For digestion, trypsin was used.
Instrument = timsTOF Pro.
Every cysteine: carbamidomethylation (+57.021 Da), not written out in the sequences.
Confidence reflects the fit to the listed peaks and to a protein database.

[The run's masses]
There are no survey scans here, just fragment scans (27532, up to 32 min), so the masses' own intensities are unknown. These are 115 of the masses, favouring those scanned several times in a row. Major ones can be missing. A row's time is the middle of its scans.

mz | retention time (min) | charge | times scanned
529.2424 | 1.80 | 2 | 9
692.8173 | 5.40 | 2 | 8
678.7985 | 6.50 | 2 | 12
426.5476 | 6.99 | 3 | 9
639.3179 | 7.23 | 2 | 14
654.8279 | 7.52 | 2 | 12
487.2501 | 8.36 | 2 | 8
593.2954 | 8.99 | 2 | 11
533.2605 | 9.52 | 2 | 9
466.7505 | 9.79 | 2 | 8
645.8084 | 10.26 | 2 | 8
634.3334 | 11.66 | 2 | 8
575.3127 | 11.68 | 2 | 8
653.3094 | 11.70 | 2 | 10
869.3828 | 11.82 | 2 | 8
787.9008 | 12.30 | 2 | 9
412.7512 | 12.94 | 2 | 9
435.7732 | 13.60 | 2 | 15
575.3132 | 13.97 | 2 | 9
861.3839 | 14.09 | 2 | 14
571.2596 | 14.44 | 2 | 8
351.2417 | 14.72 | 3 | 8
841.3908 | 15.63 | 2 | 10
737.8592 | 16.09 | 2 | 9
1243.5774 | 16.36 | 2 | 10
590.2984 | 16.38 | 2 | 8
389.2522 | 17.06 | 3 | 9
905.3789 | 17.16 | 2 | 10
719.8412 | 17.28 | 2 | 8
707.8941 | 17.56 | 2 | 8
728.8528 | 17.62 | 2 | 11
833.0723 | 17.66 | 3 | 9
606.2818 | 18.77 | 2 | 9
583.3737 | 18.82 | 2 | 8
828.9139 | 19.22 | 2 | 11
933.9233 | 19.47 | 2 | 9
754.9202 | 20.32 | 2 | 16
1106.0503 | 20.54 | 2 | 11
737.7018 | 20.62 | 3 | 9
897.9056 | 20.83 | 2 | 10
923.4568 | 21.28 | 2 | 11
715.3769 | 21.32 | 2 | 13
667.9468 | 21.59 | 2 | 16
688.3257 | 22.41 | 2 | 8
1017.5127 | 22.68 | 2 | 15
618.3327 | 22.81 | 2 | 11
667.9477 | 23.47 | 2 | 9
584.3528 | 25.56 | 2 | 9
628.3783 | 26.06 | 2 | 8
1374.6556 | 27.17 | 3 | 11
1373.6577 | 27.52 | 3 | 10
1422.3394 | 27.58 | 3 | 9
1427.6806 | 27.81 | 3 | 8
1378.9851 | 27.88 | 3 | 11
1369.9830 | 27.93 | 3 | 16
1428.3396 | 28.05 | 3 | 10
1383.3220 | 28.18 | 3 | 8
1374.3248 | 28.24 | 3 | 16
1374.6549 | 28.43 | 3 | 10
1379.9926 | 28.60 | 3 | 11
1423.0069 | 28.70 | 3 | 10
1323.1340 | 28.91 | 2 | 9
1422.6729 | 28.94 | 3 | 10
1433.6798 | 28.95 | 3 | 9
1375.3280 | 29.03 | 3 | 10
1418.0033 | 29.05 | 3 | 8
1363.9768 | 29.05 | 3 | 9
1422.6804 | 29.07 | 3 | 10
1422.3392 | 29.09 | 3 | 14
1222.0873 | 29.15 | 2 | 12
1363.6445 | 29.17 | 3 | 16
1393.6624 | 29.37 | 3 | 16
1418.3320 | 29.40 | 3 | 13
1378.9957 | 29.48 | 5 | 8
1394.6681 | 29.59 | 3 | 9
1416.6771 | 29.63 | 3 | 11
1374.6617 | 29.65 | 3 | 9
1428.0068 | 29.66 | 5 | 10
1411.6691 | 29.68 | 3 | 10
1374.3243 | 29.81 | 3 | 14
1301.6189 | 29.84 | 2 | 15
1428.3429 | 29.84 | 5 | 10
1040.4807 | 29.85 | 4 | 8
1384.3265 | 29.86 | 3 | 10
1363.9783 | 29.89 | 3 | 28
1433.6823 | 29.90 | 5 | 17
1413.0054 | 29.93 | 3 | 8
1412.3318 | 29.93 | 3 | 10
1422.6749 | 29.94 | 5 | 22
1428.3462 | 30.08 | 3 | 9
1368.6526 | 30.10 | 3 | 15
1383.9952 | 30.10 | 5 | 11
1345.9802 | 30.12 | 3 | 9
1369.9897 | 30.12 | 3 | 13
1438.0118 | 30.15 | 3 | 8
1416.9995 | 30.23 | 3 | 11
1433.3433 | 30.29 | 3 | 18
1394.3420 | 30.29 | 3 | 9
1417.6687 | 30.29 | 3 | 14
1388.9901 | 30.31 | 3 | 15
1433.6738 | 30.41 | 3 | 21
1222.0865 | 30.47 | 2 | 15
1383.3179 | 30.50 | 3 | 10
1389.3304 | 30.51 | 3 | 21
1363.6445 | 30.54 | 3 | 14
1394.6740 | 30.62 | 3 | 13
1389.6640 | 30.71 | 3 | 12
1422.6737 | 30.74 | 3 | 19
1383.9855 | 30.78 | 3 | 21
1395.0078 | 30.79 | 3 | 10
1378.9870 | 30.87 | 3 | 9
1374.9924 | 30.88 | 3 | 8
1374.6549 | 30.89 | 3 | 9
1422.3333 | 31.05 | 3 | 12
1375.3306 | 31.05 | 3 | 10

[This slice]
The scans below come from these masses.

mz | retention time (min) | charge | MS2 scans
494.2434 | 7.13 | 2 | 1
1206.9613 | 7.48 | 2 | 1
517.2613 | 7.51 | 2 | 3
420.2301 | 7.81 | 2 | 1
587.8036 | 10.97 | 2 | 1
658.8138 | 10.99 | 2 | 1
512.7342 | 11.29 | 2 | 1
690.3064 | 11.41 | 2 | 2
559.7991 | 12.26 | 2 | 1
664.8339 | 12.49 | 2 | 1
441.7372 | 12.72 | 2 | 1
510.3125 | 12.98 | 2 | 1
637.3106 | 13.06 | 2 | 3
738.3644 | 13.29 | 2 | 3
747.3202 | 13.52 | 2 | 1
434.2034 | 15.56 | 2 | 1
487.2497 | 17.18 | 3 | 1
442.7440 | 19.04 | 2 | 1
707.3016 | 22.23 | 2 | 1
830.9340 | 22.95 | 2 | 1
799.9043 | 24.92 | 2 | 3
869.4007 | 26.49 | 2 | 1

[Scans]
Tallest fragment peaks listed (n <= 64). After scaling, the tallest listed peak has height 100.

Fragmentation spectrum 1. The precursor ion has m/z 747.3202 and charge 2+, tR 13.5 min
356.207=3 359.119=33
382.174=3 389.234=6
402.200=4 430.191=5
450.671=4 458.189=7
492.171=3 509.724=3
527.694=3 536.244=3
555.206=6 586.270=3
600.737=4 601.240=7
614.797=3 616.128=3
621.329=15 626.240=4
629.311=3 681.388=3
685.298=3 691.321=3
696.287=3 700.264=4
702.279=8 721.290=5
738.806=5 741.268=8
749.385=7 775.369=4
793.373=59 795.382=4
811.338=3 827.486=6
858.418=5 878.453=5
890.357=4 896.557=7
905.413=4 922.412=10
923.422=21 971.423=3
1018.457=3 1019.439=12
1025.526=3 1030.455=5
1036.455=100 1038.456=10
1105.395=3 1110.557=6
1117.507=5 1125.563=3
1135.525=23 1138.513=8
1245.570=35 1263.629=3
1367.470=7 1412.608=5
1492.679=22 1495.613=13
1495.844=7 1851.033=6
Fragment matches: 389.234 = y3 +IEK; 621.329 = y5 +MT; 793.373 = y7 +GD; 922.412 = y8 +E; 1036.455 = y9 +N; 1135.525 = y10 +V; 359.119 = b3 +DDQ; 458.189 = b4 +V; 1105.395 = b10; 775.369 = y7-H2O; 1018.457 = y9-H2O; 1019.439 = y9-NH3; 509.724 = y9-H2O²⁺; 1117.507 = y10-H2O; 1245.570 = y11-H2O; 555.206 = b5-NH3; 741.268 = b7-NH3; 430.191 = a4; 738.806 = parent-NH3²⁺
Best hit: DDQVNEGDMTIEK (99%)

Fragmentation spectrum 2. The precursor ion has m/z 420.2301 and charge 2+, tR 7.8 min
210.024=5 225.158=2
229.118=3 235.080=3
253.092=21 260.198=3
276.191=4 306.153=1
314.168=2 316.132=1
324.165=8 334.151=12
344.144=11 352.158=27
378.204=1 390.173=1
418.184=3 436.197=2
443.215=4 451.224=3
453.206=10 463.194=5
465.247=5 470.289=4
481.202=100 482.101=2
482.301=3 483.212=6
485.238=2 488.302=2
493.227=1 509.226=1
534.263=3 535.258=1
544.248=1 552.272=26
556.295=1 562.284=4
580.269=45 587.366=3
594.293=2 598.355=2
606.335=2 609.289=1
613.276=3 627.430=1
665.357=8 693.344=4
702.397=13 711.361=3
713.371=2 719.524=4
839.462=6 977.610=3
Fragment matches: 260.198 = y2 +LK; 488.302 = y4 +EV; 587.366 = y5 +V; 702.397 = y6 +D; 253.092 = b2 +HD; 352.158 = b3 +V; 481.202 = b4 +E; 580.269 = b5 +V; 693.344 = b6 +L; 470.289 = y4-H2O; 235.080 = b2-H2O; 334.151 = b3-H2O; 463.194 = b4-H2O; 324.165 = a3; 453.206 = a4; 552.272 = a5; 665.357 = a6; 229.118 = VE internal; 344.144 = DVE internal
Best hit: HDVEVLK (99%)

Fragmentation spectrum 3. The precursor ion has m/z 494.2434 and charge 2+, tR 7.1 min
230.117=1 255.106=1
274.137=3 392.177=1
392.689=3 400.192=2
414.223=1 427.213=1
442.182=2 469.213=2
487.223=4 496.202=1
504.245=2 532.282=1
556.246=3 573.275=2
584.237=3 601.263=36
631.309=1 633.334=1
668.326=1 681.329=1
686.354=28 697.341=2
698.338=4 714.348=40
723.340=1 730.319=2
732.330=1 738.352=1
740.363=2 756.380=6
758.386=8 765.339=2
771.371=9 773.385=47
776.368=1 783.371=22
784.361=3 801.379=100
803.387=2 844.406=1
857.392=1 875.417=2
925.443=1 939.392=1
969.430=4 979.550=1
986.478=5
Fragment matches: 274.137 = y3 +SPA; 400.192 = b3 +RDQ; 487.223 = b4 +S; 601.263 = b5 +N; 714.348 = b6 +L; 801.379 = b7 +S; 698.338 = y7-H2O; 255.106 = b2-NH3; 469.213 = b4-H2O; 584.237 = b5-NH3; 783.371 = b7-H2O; 784.361 = b7-NH3; 686.354 = a6; 773.385 = a7
Best hit: RDQSNLSPA (99%)

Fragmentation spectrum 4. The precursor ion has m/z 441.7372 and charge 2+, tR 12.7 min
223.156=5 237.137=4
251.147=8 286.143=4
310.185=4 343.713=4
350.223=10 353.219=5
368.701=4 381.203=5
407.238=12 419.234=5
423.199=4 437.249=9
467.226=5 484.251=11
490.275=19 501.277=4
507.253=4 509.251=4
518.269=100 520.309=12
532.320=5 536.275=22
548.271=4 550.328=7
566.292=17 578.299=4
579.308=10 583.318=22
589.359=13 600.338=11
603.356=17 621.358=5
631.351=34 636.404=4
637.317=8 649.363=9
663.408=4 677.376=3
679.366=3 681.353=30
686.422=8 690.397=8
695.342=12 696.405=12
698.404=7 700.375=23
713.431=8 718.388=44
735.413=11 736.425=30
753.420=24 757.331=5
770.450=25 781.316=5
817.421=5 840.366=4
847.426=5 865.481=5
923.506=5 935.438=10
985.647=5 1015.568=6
Fragment matches: 484.251 = y4; 583.318 = y5 +V; 696.405 = y6 +L; 753.420 = y7 +G; 536.275 = b5; 649.363 = b6 +I; 368.701 = b7²⁺ +S; 467.226 = y4-NH3; 566.292 = y5-NH3; 679.366 = y6-NH3; 735.413 = y7-H2O; 518.269 = b5-H2O; 631.351 = b6-H2O; 718.388 = b7-H2O; 223.156 = HI-CO internal; 251.147 = HI internal; 407.238 = GLVH internal; 437.249 = VHIS internal
Best hit: EGLVHISQ (99%)

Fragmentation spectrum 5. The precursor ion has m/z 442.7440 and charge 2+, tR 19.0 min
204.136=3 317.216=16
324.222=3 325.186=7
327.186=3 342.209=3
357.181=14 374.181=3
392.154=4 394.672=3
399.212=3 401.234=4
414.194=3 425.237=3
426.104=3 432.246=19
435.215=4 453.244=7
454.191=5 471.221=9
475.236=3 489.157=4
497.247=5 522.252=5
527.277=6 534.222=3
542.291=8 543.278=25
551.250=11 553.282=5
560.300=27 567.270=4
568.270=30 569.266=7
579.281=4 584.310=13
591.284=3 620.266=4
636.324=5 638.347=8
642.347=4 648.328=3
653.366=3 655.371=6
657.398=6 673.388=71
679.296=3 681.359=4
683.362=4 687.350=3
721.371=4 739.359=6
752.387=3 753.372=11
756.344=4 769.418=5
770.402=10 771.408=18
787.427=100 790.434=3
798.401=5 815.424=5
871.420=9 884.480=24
Fragment matches: 204.136 = y2 +GK; 317.216 = y3 +L; 432.246 = y4 +D; 560.300 = y5 +Q; 673.388 = y6 +L; 787.427 = y7 +N; 325.186 = b3 +PNL; 453.244 = b4 +Q; 568.270 = b5 +D; 681.359 = b6 +L; 542.291 = y5-H2O; 543.278 = y5-NH3; 655.371 = y6-H2O; 769.418 = y7-H2O; 770.402 = y7-NH3; 551.250 = b5-NH3; 884.480 = parent; 414.194 = QDLG internal; 471.221 = NLQD internal
Best hit: PNLQDLGK (99%)

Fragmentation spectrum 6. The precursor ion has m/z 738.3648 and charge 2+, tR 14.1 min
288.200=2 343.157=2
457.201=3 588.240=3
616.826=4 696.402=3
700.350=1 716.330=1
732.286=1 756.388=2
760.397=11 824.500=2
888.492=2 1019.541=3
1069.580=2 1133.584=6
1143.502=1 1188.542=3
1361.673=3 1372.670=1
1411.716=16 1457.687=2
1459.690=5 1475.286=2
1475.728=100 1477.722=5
Fragment matches: 288.200 = y2 +LR; 760.397 = y6; 888.492 = y7 +K; 1019.541 = y8 +M; 1133.584 = y9 +N; 616.826 = y10²⁺ +V; 1361.673 = y11 +E; 343.157 = b3 +NEV; 457.201 = b4 +N; 588.240 = b5 +M; 716.330 = b6 +K; 1188.542 = b10; 696.402 = y6-CH4SO; 1069.580 = y9-CH4SO; 1475.728 = parent
Best hit: NEVNMKPIM(ox)DLR (99%)

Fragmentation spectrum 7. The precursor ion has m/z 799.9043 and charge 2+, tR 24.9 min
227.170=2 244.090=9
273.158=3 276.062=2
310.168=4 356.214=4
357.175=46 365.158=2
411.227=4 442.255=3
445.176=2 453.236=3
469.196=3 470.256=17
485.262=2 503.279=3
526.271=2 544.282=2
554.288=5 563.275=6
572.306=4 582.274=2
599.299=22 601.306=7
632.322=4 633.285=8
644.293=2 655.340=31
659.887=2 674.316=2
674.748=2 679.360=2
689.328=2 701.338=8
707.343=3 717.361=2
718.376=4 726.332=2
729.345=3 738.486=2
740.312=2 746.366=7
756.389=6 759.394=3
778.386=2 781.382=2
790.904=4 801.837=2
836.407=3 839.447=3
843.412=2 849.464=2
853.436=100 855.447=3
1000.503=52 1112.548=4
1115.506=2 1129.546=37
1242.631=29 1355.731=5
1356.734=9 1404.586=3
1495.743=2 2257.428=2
Fragment matches: 310.168 = y2 +YK; 411.227 = y3 +T; 655.340 = y5 +PF; 756.389 = y6 +T; 853.436 = y7 +P; 1000.503 = y8 +F; 1129.546 = y9 +E; 1242.631 = y10 +L; 1355.731 = y11 +L; 244.090 = b2 +NE; 357.175 = b3 +L; 470.256 = b4 +L; 599.299 = b5 +E; 746.366 = b6 +F; 843.412 = b7 +P; 836.407 = y7-NH3; 453.236 = b4-NH3; 582.274 = b5-NH3; 729.345 = b6-NH3; 718.376 = a6; 790.904 = parent-H2O²⁺; 356.214 = ELL internal; 503.279 = LLEF internal
Best hit: NELLEFPTPFTYK (99%)

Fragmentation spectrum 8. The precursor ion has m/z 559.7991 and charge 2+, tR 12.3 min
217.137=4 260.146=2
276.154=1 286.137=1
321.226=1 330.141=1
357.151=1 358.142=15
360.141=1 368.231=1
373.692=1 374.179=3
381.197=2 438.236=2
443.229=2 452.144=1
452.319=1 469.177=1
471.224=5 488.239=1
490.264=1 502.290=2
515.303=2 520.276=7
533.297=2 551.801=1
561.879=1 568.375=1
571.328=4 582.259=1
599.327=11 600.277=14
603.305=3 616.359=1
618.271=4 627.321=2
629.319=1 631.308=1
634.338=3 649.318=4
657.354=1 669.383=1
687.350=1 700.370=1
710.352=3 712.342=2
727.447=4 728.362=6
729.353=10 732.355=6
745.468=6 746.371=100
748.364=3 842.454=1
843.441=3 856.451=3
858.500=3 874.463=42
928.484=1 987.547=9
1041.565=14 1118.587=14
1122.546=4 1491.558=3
Fragment matches: 276.154 = y2 +EK; 520.276 = y4 +MI; 649.318 = y5 +E; 746.371 = y6 +P; 373.692 = y6²⁺; 874.463 = y7 +K; 987.547 = y8 +L; 843.441 = b7; 631.308 = y5-H2O; 728.362 = y6-H2O; 856.451 = y7-H2O; 712.342 = b6-H2O; 217.137 = a2; 1118.587 = parent; 358.142 = PEM internal; 471.224 = PEMI internal
Best hit: MLKPEMIEK (99%)

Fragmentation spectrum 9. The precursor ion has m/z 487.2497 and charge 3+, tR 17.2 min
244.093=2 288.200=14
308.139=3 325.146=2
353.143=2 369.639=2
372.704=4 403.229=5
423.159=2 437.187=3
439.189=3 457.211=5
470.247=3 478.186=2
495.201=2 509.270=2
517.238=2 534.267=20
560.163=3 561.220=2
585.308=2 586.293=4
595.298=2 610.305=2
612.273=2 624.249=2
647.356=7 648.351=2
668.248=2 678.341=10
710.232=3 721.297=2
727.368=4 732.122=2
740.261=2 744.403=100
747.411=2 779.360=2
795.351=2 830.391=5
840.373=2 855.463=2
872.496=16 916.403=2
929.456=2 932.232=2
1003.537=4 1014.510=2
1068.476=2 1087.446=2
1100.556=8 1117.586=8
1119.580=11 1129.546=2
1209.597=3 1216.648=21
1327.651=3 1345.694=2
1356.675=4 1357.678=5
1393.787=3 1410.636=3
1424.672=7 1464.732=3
Against scan 6, the neutral mass is about 15.99 Da lighter. The peaks in common include that scan's b4 and y2. Moved by the same mass: scan 6's y6 to 744.403, y7 to 872.496, y8 to 1003.537, y9 to 1117.586, y11 to 1345.694.
Fragment matches: 288.200 = y2 +LR; 403.229 = y3 +D; 534.267 = y4 +M; 647.356 = y5 +I; 744.403 = y6 +P; 372.704 = y6²⁺; 872.496 = y7 +K; 1003.537 = y8 +M; 1117.586 = y9 +N; 1216.648 = y10 +V; 1345.694 = y11 +E; 244.093 = b2 +NE; 457.211 = b4 +VN; 517.238 = y4-NH3; 727.368 = y6-NH3; 855.463 = y7-NH3; 1100.556 = y9-NH3; 325.146 = b3-H2O; 439.189 = b4-H2O
Best hit: NEVNMKPIMDLR (99%)

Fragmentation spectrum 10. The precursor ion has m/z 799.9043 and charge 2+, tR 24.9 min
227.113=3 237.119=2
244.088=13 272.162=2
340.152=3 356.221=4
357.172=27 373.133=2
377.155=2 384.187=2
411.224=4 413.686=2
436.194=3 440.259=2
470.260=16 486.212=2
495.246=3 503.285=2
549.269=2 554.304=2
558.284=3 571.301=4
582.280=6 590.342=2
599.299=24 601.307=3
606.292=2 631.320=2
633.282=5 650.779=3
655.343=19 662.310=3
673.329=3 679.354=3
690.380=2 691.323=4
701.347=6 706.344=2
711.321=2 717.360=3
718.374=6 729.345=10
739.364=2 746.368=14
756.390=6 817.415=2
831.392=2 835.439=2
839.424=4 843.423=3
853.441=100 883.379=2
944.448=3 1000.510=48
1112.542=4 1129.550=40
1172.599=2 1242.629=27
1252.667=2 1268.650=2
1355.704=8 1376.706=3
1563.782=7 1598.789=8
Same precursor as scan 7 and at about the same time. Shared peaks include that scan's y3, y5, y6, y7, y8, y9, y10 and y11.
Fragment matches: 411.224 = y3 +TYK; 558.284 = y4 +F; 655.343 = y5 +P; 756.390 = y6 +T; 853.441 = y7 +P; 1000.510 = y8 +F; 1129.550 = y9 +E; 1242.629 = y10 +L; 1355.704 = y11 +L; 244.088 = b2 +NE; 357.172 = b3 +L; 470.260 = b4 +L; 599.299 = b5 +E; 746.368 = b6 +F; 843.423 = b7 +P; 739.364 = y6-NH3; 835.439 = y7-H2O; 1112.542 = y9-NH3; 340.152 = b3-NH3; 582.280 = b5-NH3; 729.345 = b6-NH3; 718.374 = a6; 503.285 = LLEF internal
Best hit: NELLEFPTPFTYK (99%)

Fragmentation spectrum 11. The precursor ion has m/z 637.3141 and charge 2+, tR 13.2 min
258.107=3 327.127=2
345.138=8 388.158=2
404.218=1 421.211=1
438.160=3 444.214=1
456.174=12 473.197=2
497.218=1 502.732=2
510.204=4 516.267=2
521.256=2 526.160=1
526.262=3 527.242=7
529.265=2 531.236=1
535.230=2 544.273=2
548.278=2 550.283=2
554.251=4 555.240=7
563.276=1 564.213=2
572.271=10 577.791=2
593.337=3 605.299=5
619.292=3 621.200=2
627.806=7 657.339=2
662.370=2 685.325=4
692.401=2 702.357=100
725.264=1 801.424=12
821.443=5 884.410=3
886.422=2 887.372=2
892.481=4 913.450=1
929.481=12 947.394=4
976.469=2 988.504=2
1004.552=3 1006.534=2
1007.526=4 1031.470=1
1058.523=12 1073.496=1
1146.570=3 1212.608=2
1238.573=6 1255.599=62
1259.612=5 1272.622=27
Fragment matches: 548.278 = y4; 605.299 = y5 +G; 702.357 = y6 +P; 801.424 = y7 +V; 929.481 = y8 +Q; 1058.523 = y9 +E; 345.138 = b3 +QSE; 473.197 = b4 +Q; 572.271 = b5 +V; 685.325 = y6-NH3; 521.256 = y9-NH3²⁺; 327.127 = b3-H2O; 456.174 = b4-NH3; 554.251 = b5-H2O; 555.240 = b5-NH3; 544.273 = a5; 258.107 = EQ internal
Best hit: QSEQVPGMIER (99%)

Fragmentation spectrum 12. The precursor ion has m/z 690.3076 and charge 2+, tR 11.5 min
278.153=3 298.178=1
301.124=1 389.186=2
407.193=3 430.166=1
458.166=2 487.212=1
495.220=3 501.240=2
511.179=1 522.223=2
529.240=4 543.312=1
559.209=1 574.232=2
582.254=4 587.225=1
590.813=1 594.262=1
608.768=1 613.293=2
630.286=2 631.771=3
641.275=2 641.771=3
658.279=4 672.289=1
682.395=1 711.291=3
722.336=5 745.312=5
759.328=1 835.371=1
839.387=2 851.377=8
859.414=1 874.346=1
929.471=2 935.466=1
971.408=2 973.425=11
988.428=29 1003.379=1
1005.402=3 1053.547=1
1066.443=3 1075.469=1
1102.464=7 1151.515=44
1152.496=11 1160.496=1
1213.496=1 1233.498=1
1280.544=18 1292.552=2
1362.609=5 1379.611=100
Fragment matches: 278.153 = y2 +MK; 407.193 = y3 +E; 522.223 = y4 +D; 722.336 = y6 +SI; 851.377 = y7 +E; 988.428 = y8 +H; 1151.515 = y9 +Y; 1280.544 = y10 +E; 529.240 = b4; 658.279 = b5 +E; 745.312 = b6 +S; 973.425 = b8 +ID; 487.212 = b8²⁺; 1102.464 = b9 +E; 1233.498 = b10 +M; 389.186 = y3-H2O; 971.408 = y8-NH3; 631.771 = y10-H2O²⁺; 501.240 = a4; 630.286 = a5; 1379.611 = parent; 559.209 = EYHE internal
Best hit: VEYHESIDEMK (99%)

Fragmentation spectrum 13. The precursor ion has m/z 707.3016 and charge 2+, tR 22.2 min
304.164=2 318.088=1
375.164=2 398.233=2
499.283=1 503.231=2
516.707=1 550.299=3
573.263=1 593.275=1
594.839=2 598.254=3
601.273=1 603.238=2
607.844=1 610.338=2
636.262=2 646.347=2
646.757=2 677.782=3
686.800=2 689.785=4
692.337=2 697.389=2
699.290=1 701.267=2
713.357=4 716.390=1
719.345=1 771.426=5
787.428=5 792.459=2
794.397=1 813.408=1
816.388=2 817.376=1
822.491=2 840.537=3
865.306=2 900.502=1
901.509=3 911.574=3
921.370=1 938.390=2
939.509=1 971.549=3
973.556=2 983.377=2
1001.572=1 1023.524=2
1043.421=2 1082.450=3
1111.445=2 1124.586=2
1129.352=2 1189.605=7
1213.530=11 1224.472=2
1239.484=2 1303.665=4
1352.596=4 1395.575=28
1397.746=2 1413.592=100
Fragment matches: -
Best hit: unassigned

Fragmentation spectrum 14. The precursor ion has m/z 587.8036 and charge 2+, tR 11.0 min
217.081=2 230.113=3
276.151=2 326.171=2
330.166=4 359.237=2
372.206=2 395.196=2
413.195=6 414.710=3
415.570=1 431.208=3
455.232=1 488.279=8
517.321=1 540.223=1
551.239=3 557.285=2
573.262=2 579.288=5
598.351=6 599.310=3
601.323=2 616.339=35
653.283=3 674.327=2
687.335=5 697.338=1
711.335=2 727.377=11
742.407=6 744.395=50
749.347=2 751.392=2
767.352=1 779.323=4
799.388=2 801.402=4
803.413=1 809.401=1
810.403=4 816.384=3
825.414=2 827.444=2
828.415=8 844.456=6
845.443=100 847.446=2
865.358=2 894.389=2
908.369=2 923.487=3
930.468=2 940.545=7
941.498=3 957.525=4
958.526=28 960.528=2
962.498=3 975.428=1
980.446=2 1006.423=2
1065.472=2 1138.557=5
Fragment matches: 359.237 = y3 +LAR; 488.279 = y4 +E; 616.339 = y5 +Q; 744.395 = y6 +Q; 845.443 = y7 +T; 958.526 = y8 +I; 217.081 = b2 +SE; 330.166 = b3 +I; 431.208 = b4 +T; 687.335 = b6 +QQ; 599.310 = y5-NH3; 727.377 = y6-NH3; 827.444 = y7-H2O; 828.415 = y7-NH3; 414.710 = y7-NH3²⁺; 941.498 = y8-NH3; 413.195 = b4-H2O; 579.288 = parent-NH3²⁺; 230.113 = TQ internal
Best hit: SEITQQELAR (99%)

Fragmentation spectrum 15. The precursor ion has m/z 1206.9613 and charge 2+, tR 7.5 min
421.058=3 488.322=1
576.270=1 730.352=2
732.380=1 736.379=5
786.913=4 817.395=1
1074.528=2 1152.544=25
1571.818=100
Fragment matches: -
Best hit: unassigned

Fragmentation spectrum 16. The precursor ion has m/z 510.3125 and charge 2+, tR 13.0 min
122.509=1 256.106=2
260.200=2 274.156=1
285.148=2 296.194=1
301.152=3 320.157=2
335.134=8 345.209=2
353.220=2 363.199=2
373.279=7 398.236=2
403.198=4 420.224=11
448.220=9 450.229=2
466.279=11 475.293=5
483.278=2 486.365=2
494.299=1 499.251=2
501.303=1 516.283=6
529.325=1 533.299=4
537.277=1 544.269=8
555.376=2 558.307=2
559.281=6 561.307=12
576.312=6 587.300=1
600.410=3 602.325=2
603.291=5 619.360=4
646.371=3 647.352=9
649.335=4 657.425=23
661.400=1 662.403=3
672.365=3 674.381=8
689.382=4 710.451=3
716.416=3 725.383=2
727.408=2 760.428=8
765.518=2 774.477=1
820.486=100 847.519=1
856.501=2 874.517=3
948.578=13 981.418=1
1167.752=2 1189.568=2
Fragment matches: 260.200 = y2 +LK; 373.279 = y3 +L; 486.365 = y4 +I; 600.410 = y5 +N; 657.425 = y6 +G; 820.486 = y7 +Y; 948.578 = y8 +K; 363.199 = b3 +AKY; 420.224 = b4 +G; 647.352 = b6 +NI; 760.428 = b7 +L; 466.279 = y8-NH3²⁺; 403.198 = b4-NH3; 856.501 = b8-NH3; 501.303 = parent-H2O²⁺; 335.134 = YGN internal; 398.236 = GNIL internal; 448.220 = YGNI internal
Best hit: AKYGNILLK (99%)

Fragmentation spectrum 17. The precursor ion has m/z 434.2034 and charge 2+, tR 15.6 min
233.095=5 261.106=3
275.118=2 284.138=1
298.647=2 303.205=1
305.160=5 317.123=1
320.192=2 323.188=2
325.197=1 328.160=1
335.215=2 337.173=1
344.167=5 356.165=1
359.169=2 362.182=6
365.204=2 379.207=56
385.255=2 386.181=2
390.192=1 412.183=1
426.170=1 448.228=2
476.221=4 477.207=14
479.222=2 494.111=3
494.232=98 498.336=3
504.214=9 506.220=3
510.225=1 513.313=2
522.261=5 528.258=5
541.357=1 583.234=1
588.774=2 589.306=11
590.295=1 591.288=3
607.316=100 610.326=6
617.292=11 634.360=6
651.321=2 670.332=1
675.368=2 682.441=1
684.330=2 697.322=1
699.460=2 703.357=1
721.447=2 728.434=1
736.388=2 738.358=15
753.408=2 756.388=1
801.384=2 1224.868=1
Fragment matches: 379.207 = y3 +GFR; 494.232 = y4 +D; 607.316 = y5 +L; 738.358 = y6 +M; 305.160 = y2-NH3; 362.182 = y3-NH3; 476.221 = y4-H2O; 477.207 = y4-NH3; 589.306 = y5-H2O; 590.295 = y5-NH3; 356.165 = b3-H2O; 233.095 = a2
Best hit: EMLDGFR (99%)

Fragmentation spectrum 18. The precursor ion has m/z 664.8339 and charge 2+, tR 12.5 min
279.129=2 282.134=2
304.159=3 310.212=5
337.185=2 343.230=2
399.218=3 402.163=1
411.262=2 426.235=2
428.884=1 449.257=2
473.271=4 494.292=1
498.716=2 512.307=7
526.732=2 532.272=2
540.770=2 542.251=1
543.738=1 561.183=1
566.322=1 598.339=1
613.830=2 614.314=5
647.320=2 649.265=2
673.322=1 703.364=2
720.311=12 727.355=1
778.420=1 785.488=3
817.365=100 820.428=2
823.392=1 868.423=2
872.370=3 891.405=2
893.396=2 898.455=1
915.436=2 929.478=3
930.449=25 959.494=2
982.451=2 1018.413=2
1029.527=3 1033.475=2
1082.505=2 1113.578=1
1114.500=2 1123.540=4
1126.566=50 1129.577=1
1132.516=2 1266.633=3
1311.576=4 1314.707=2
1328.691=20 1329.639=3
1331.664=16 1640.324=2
Fragment matches: 304.159 = y2 +ER; 720.311 = y6; 817.365 = y7 +P; 930.449 = y8 +L; 1029.527 = y9 +V; 1126.566 = y10 +P; 614.314 = y11²⁺ +T; 399.218 = b4; 512.307 = b5 +L; 494.292 = b5-H2O; 310.212 = PVL internal
Best hit: TTPVLPASEEER (99%)

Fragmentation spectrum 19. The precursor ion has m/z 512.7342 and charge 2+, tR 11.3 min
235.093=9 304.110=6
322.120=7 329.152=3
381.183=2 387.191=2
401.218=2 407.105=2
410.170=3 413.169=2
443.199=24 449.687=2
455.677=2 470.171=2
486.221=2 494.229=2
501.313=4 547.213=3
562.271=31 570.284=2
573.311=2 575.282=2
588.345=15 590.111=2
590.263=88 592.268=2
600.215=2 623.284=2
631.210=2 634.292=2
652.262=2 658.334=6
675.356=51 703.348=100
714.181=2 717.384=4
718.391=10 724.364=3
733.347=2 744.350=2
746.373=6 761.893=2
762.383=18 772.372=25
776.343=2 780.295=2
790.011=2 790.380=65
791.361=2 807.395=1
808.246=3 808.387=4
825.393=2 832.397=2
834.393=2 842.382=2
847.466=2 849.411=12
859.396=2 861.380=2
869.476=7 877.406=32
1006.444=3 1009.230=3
Fragment matches: 235.093 = y2 +SE; 322.120 = y3 +S; 329.152 = b3 +RGD; 443.199 = b4 +N; 590.263 = b5 +F; 703.348 = b6 +I; 790.380 = b7 +S; 877.406 = b8 +S; 304.110 = y3-H2O; 772.372 = b7-H2O; 859.396 = b8-H2O; 562.271 = a5; 675.356 = a6; 762.383 = a7; 849.411 = a8
Best hit: RGDNFISSE (99%)

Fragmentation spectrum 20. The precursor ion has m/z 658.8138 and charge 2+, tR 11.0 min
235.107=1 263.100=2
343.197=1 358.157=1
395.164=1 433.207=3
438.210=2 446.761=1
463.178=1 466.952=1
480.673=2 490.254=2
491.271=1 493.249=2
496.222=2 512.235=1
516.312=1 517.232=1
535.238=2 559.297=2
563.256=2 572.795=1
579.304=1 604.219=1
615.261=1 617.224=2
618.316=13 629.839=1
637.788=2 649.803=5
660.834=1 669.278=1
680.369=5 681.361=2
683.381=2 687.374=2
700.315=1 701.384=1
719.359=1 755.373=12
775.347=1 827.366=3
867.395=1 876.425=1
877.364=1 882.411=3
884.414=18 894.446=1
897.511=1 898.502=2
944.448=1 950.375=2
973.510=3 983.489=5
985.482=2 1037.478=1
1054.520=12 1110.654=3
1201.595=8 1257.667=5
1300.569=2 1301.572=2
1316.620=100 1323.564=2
Fragment matches: 490.254 = y4; 618.316 = y5 +Q; 755.373 = y6 +H; 884.414 = y7 +E; 983.489 = y8 +V; 1054.520 = y9 +A; 1201.595 = y10 +F; 263.100 = b2 +DF; 433.207 = b4 +AV; 827.366 = b7 +EHQ; 867.395 = y7-NH3; 1037.478 = y9-NH3; 235.107 = a2; 649.803 = parent-H2O²⁺; 1316.620 = parent; 395.164 = EHQ internal
Best hit: DFAVEHQSVER (99%)

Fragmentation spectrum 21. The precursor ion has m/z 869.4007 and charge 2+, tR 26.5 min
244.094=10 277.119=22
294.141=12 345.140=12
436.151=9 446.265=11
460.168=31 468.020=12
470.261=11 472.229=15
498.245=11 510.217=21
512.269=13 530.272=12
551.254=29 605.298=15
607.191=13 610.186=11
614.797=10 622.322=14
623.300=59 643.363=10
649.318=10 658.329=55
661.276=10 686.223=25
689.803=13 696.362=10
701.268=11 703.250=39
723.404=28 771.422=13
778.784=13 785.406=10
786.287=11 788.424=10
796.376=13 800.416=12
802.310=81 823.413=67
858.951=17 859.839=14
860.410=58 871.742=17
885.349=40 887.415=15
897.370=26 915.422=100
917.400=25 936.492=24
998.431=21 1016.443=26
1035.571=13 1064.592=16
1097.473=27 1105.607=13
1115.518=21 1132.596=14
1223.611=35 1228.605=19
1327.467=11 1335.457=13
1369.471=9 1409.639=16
Fragment matches: 294.141 = y2 +QF; 510.217 = y4 +SE; 623.300 = y5 +L; 823.413 = y7 +TV; 936.492 = y8 +I; 1035.571 = y9 +V; 460.168 = b4; 703.250 = b6 +DQ; 802.310 = b7 +V; 915.422 = b8 +I; 1016.443 = b9 +T; 1115.518 = b10 +V; 1228.605 = b11 +L; 277.119 = y2-NH3; 605.298 = y5-H2O; 686.223 = b6-NH3; 998.431 = b9-H2O; 860.410 = parent-H2O²⁺; 244.094 = DQ internal; 345.140 = SEQ internal
Best hit: TDDQDQVITVLSEQF (90%)

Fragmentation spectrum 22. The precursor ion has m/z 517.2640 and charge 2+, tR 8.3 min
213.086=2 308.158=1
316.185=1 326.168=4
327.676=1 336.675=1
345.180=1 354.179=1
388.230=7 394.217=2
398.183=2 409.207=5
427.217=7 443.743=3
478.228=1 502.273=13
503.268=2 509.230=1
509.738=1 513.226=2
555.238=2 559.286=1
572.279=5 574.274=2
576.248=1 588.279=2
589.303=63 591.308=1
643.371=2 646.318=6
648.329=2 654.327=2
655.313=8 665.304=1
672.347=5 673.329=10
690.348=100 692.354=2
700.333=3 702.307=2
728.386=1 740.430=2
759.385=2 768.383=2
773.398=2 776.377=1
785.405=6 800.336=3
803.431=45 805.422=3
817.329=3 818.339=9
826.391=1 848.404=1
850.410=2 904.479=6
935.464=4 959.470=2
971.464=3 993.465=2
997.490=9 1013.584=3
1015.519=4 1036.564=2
Fragment matches: 388.230 = y3 +VNR; 502.273 = y4 +N; 589.303 = y5 +S; 690.348 = y6 +T; 803.431 = y7 +L; 904.479 = y8 +T; 572.279 = y5-NH3; 672.347 = y6-H2O; 673.329 = y6-NH3; 336.675 = y6-H2O²⁺; 443.743 = y8-H2O²⁺; 213.086 = b2-H2O; 326.168 = b3-H2O; 427.217 = b4-H2O; 316.185 = a3
Best hit: ETLTSNVNR (99%)

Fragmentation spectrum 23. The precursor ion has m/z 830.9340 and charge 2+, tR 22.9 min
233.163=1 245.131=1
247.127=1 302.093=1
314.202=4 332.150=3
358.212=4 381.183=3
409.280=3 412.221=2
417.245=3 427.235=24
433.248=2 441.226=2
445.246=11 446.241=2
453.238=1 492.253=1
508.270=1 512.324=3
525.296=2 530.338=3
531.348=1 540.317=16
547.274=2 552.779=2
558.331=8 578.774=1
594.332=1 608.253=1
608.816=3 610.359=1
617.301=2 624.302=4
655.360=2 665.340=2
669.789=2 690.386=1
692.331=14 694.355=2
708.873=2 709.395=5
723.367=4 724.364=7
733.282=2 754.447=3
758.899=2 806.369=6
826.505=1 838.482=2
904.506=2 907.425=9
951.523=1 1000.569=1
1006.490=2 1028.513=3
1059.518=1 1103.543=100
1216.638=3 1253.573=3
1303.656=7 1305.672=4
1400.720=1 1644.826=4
Fragment matches: 381.183 = y4; 692.331 = y7 +PDV; 806.369 = y8 +N; 907.425 = y9 +T; 1006.490 = y10 +V; 1103.543 = y11 +P; 1216.638 = y12 +L; 608.816 = y12²⁺; 1303.656 = y13 +S; 708.873 = y14²⁺ +L; 245.131 = b2 +MI; 358.212 = b3 +L; 445.246 = b4 +S; 558.331 = b5 +L; 754.447 = b7 +PV; 427.235 = b4-H2O; 540.317 = b5-H2O; 951.523 = b9-H2O; 530.338 = a5; 617.301 = PDVPHA internal
Best hit: MILSLPVTNPDVPHAG (99%)

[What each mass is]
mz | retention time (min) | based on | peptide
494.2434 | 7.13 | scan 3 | RDQSNLSPA
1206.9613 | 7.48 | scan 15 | not assigned
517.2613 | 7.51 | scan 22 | ETLTSNVNR
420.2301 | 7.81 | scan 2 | HDVEVLK
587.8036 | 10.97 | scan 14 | SEITQQELAR
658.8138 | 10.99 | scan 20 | DFAVEHQSVER
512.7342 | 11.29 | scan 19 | RGDNFISSE
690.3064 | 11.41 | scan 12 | VEYHESIDEMK
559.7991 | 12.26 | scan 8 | MLKPEMIEK
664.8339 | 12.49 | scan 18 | TTPVLPASEEER
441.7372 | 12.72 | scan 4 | EGLVHISQ
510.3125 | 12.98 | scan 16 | AKYGNILLK
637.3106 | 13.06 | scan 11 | QSEQVPGMIER
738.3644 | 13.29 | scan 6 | NEVNMKPIM(ox)DLR
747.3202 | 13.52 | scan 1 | DDQVNEGDMTIEK
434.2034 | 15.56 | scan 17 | EMLDGFR
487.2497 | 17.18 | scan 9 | NEVNMKPIMDLR
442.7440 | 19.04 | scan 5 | PNLQDLGK
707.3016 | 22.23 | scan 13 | not assigned
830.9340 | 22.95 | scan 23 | MILSLPVTNPDVPHAG
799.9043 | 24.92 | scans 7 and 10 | NELLEFPTPFTYK
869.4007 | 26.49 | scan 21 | TDDQDQVITVLSEQF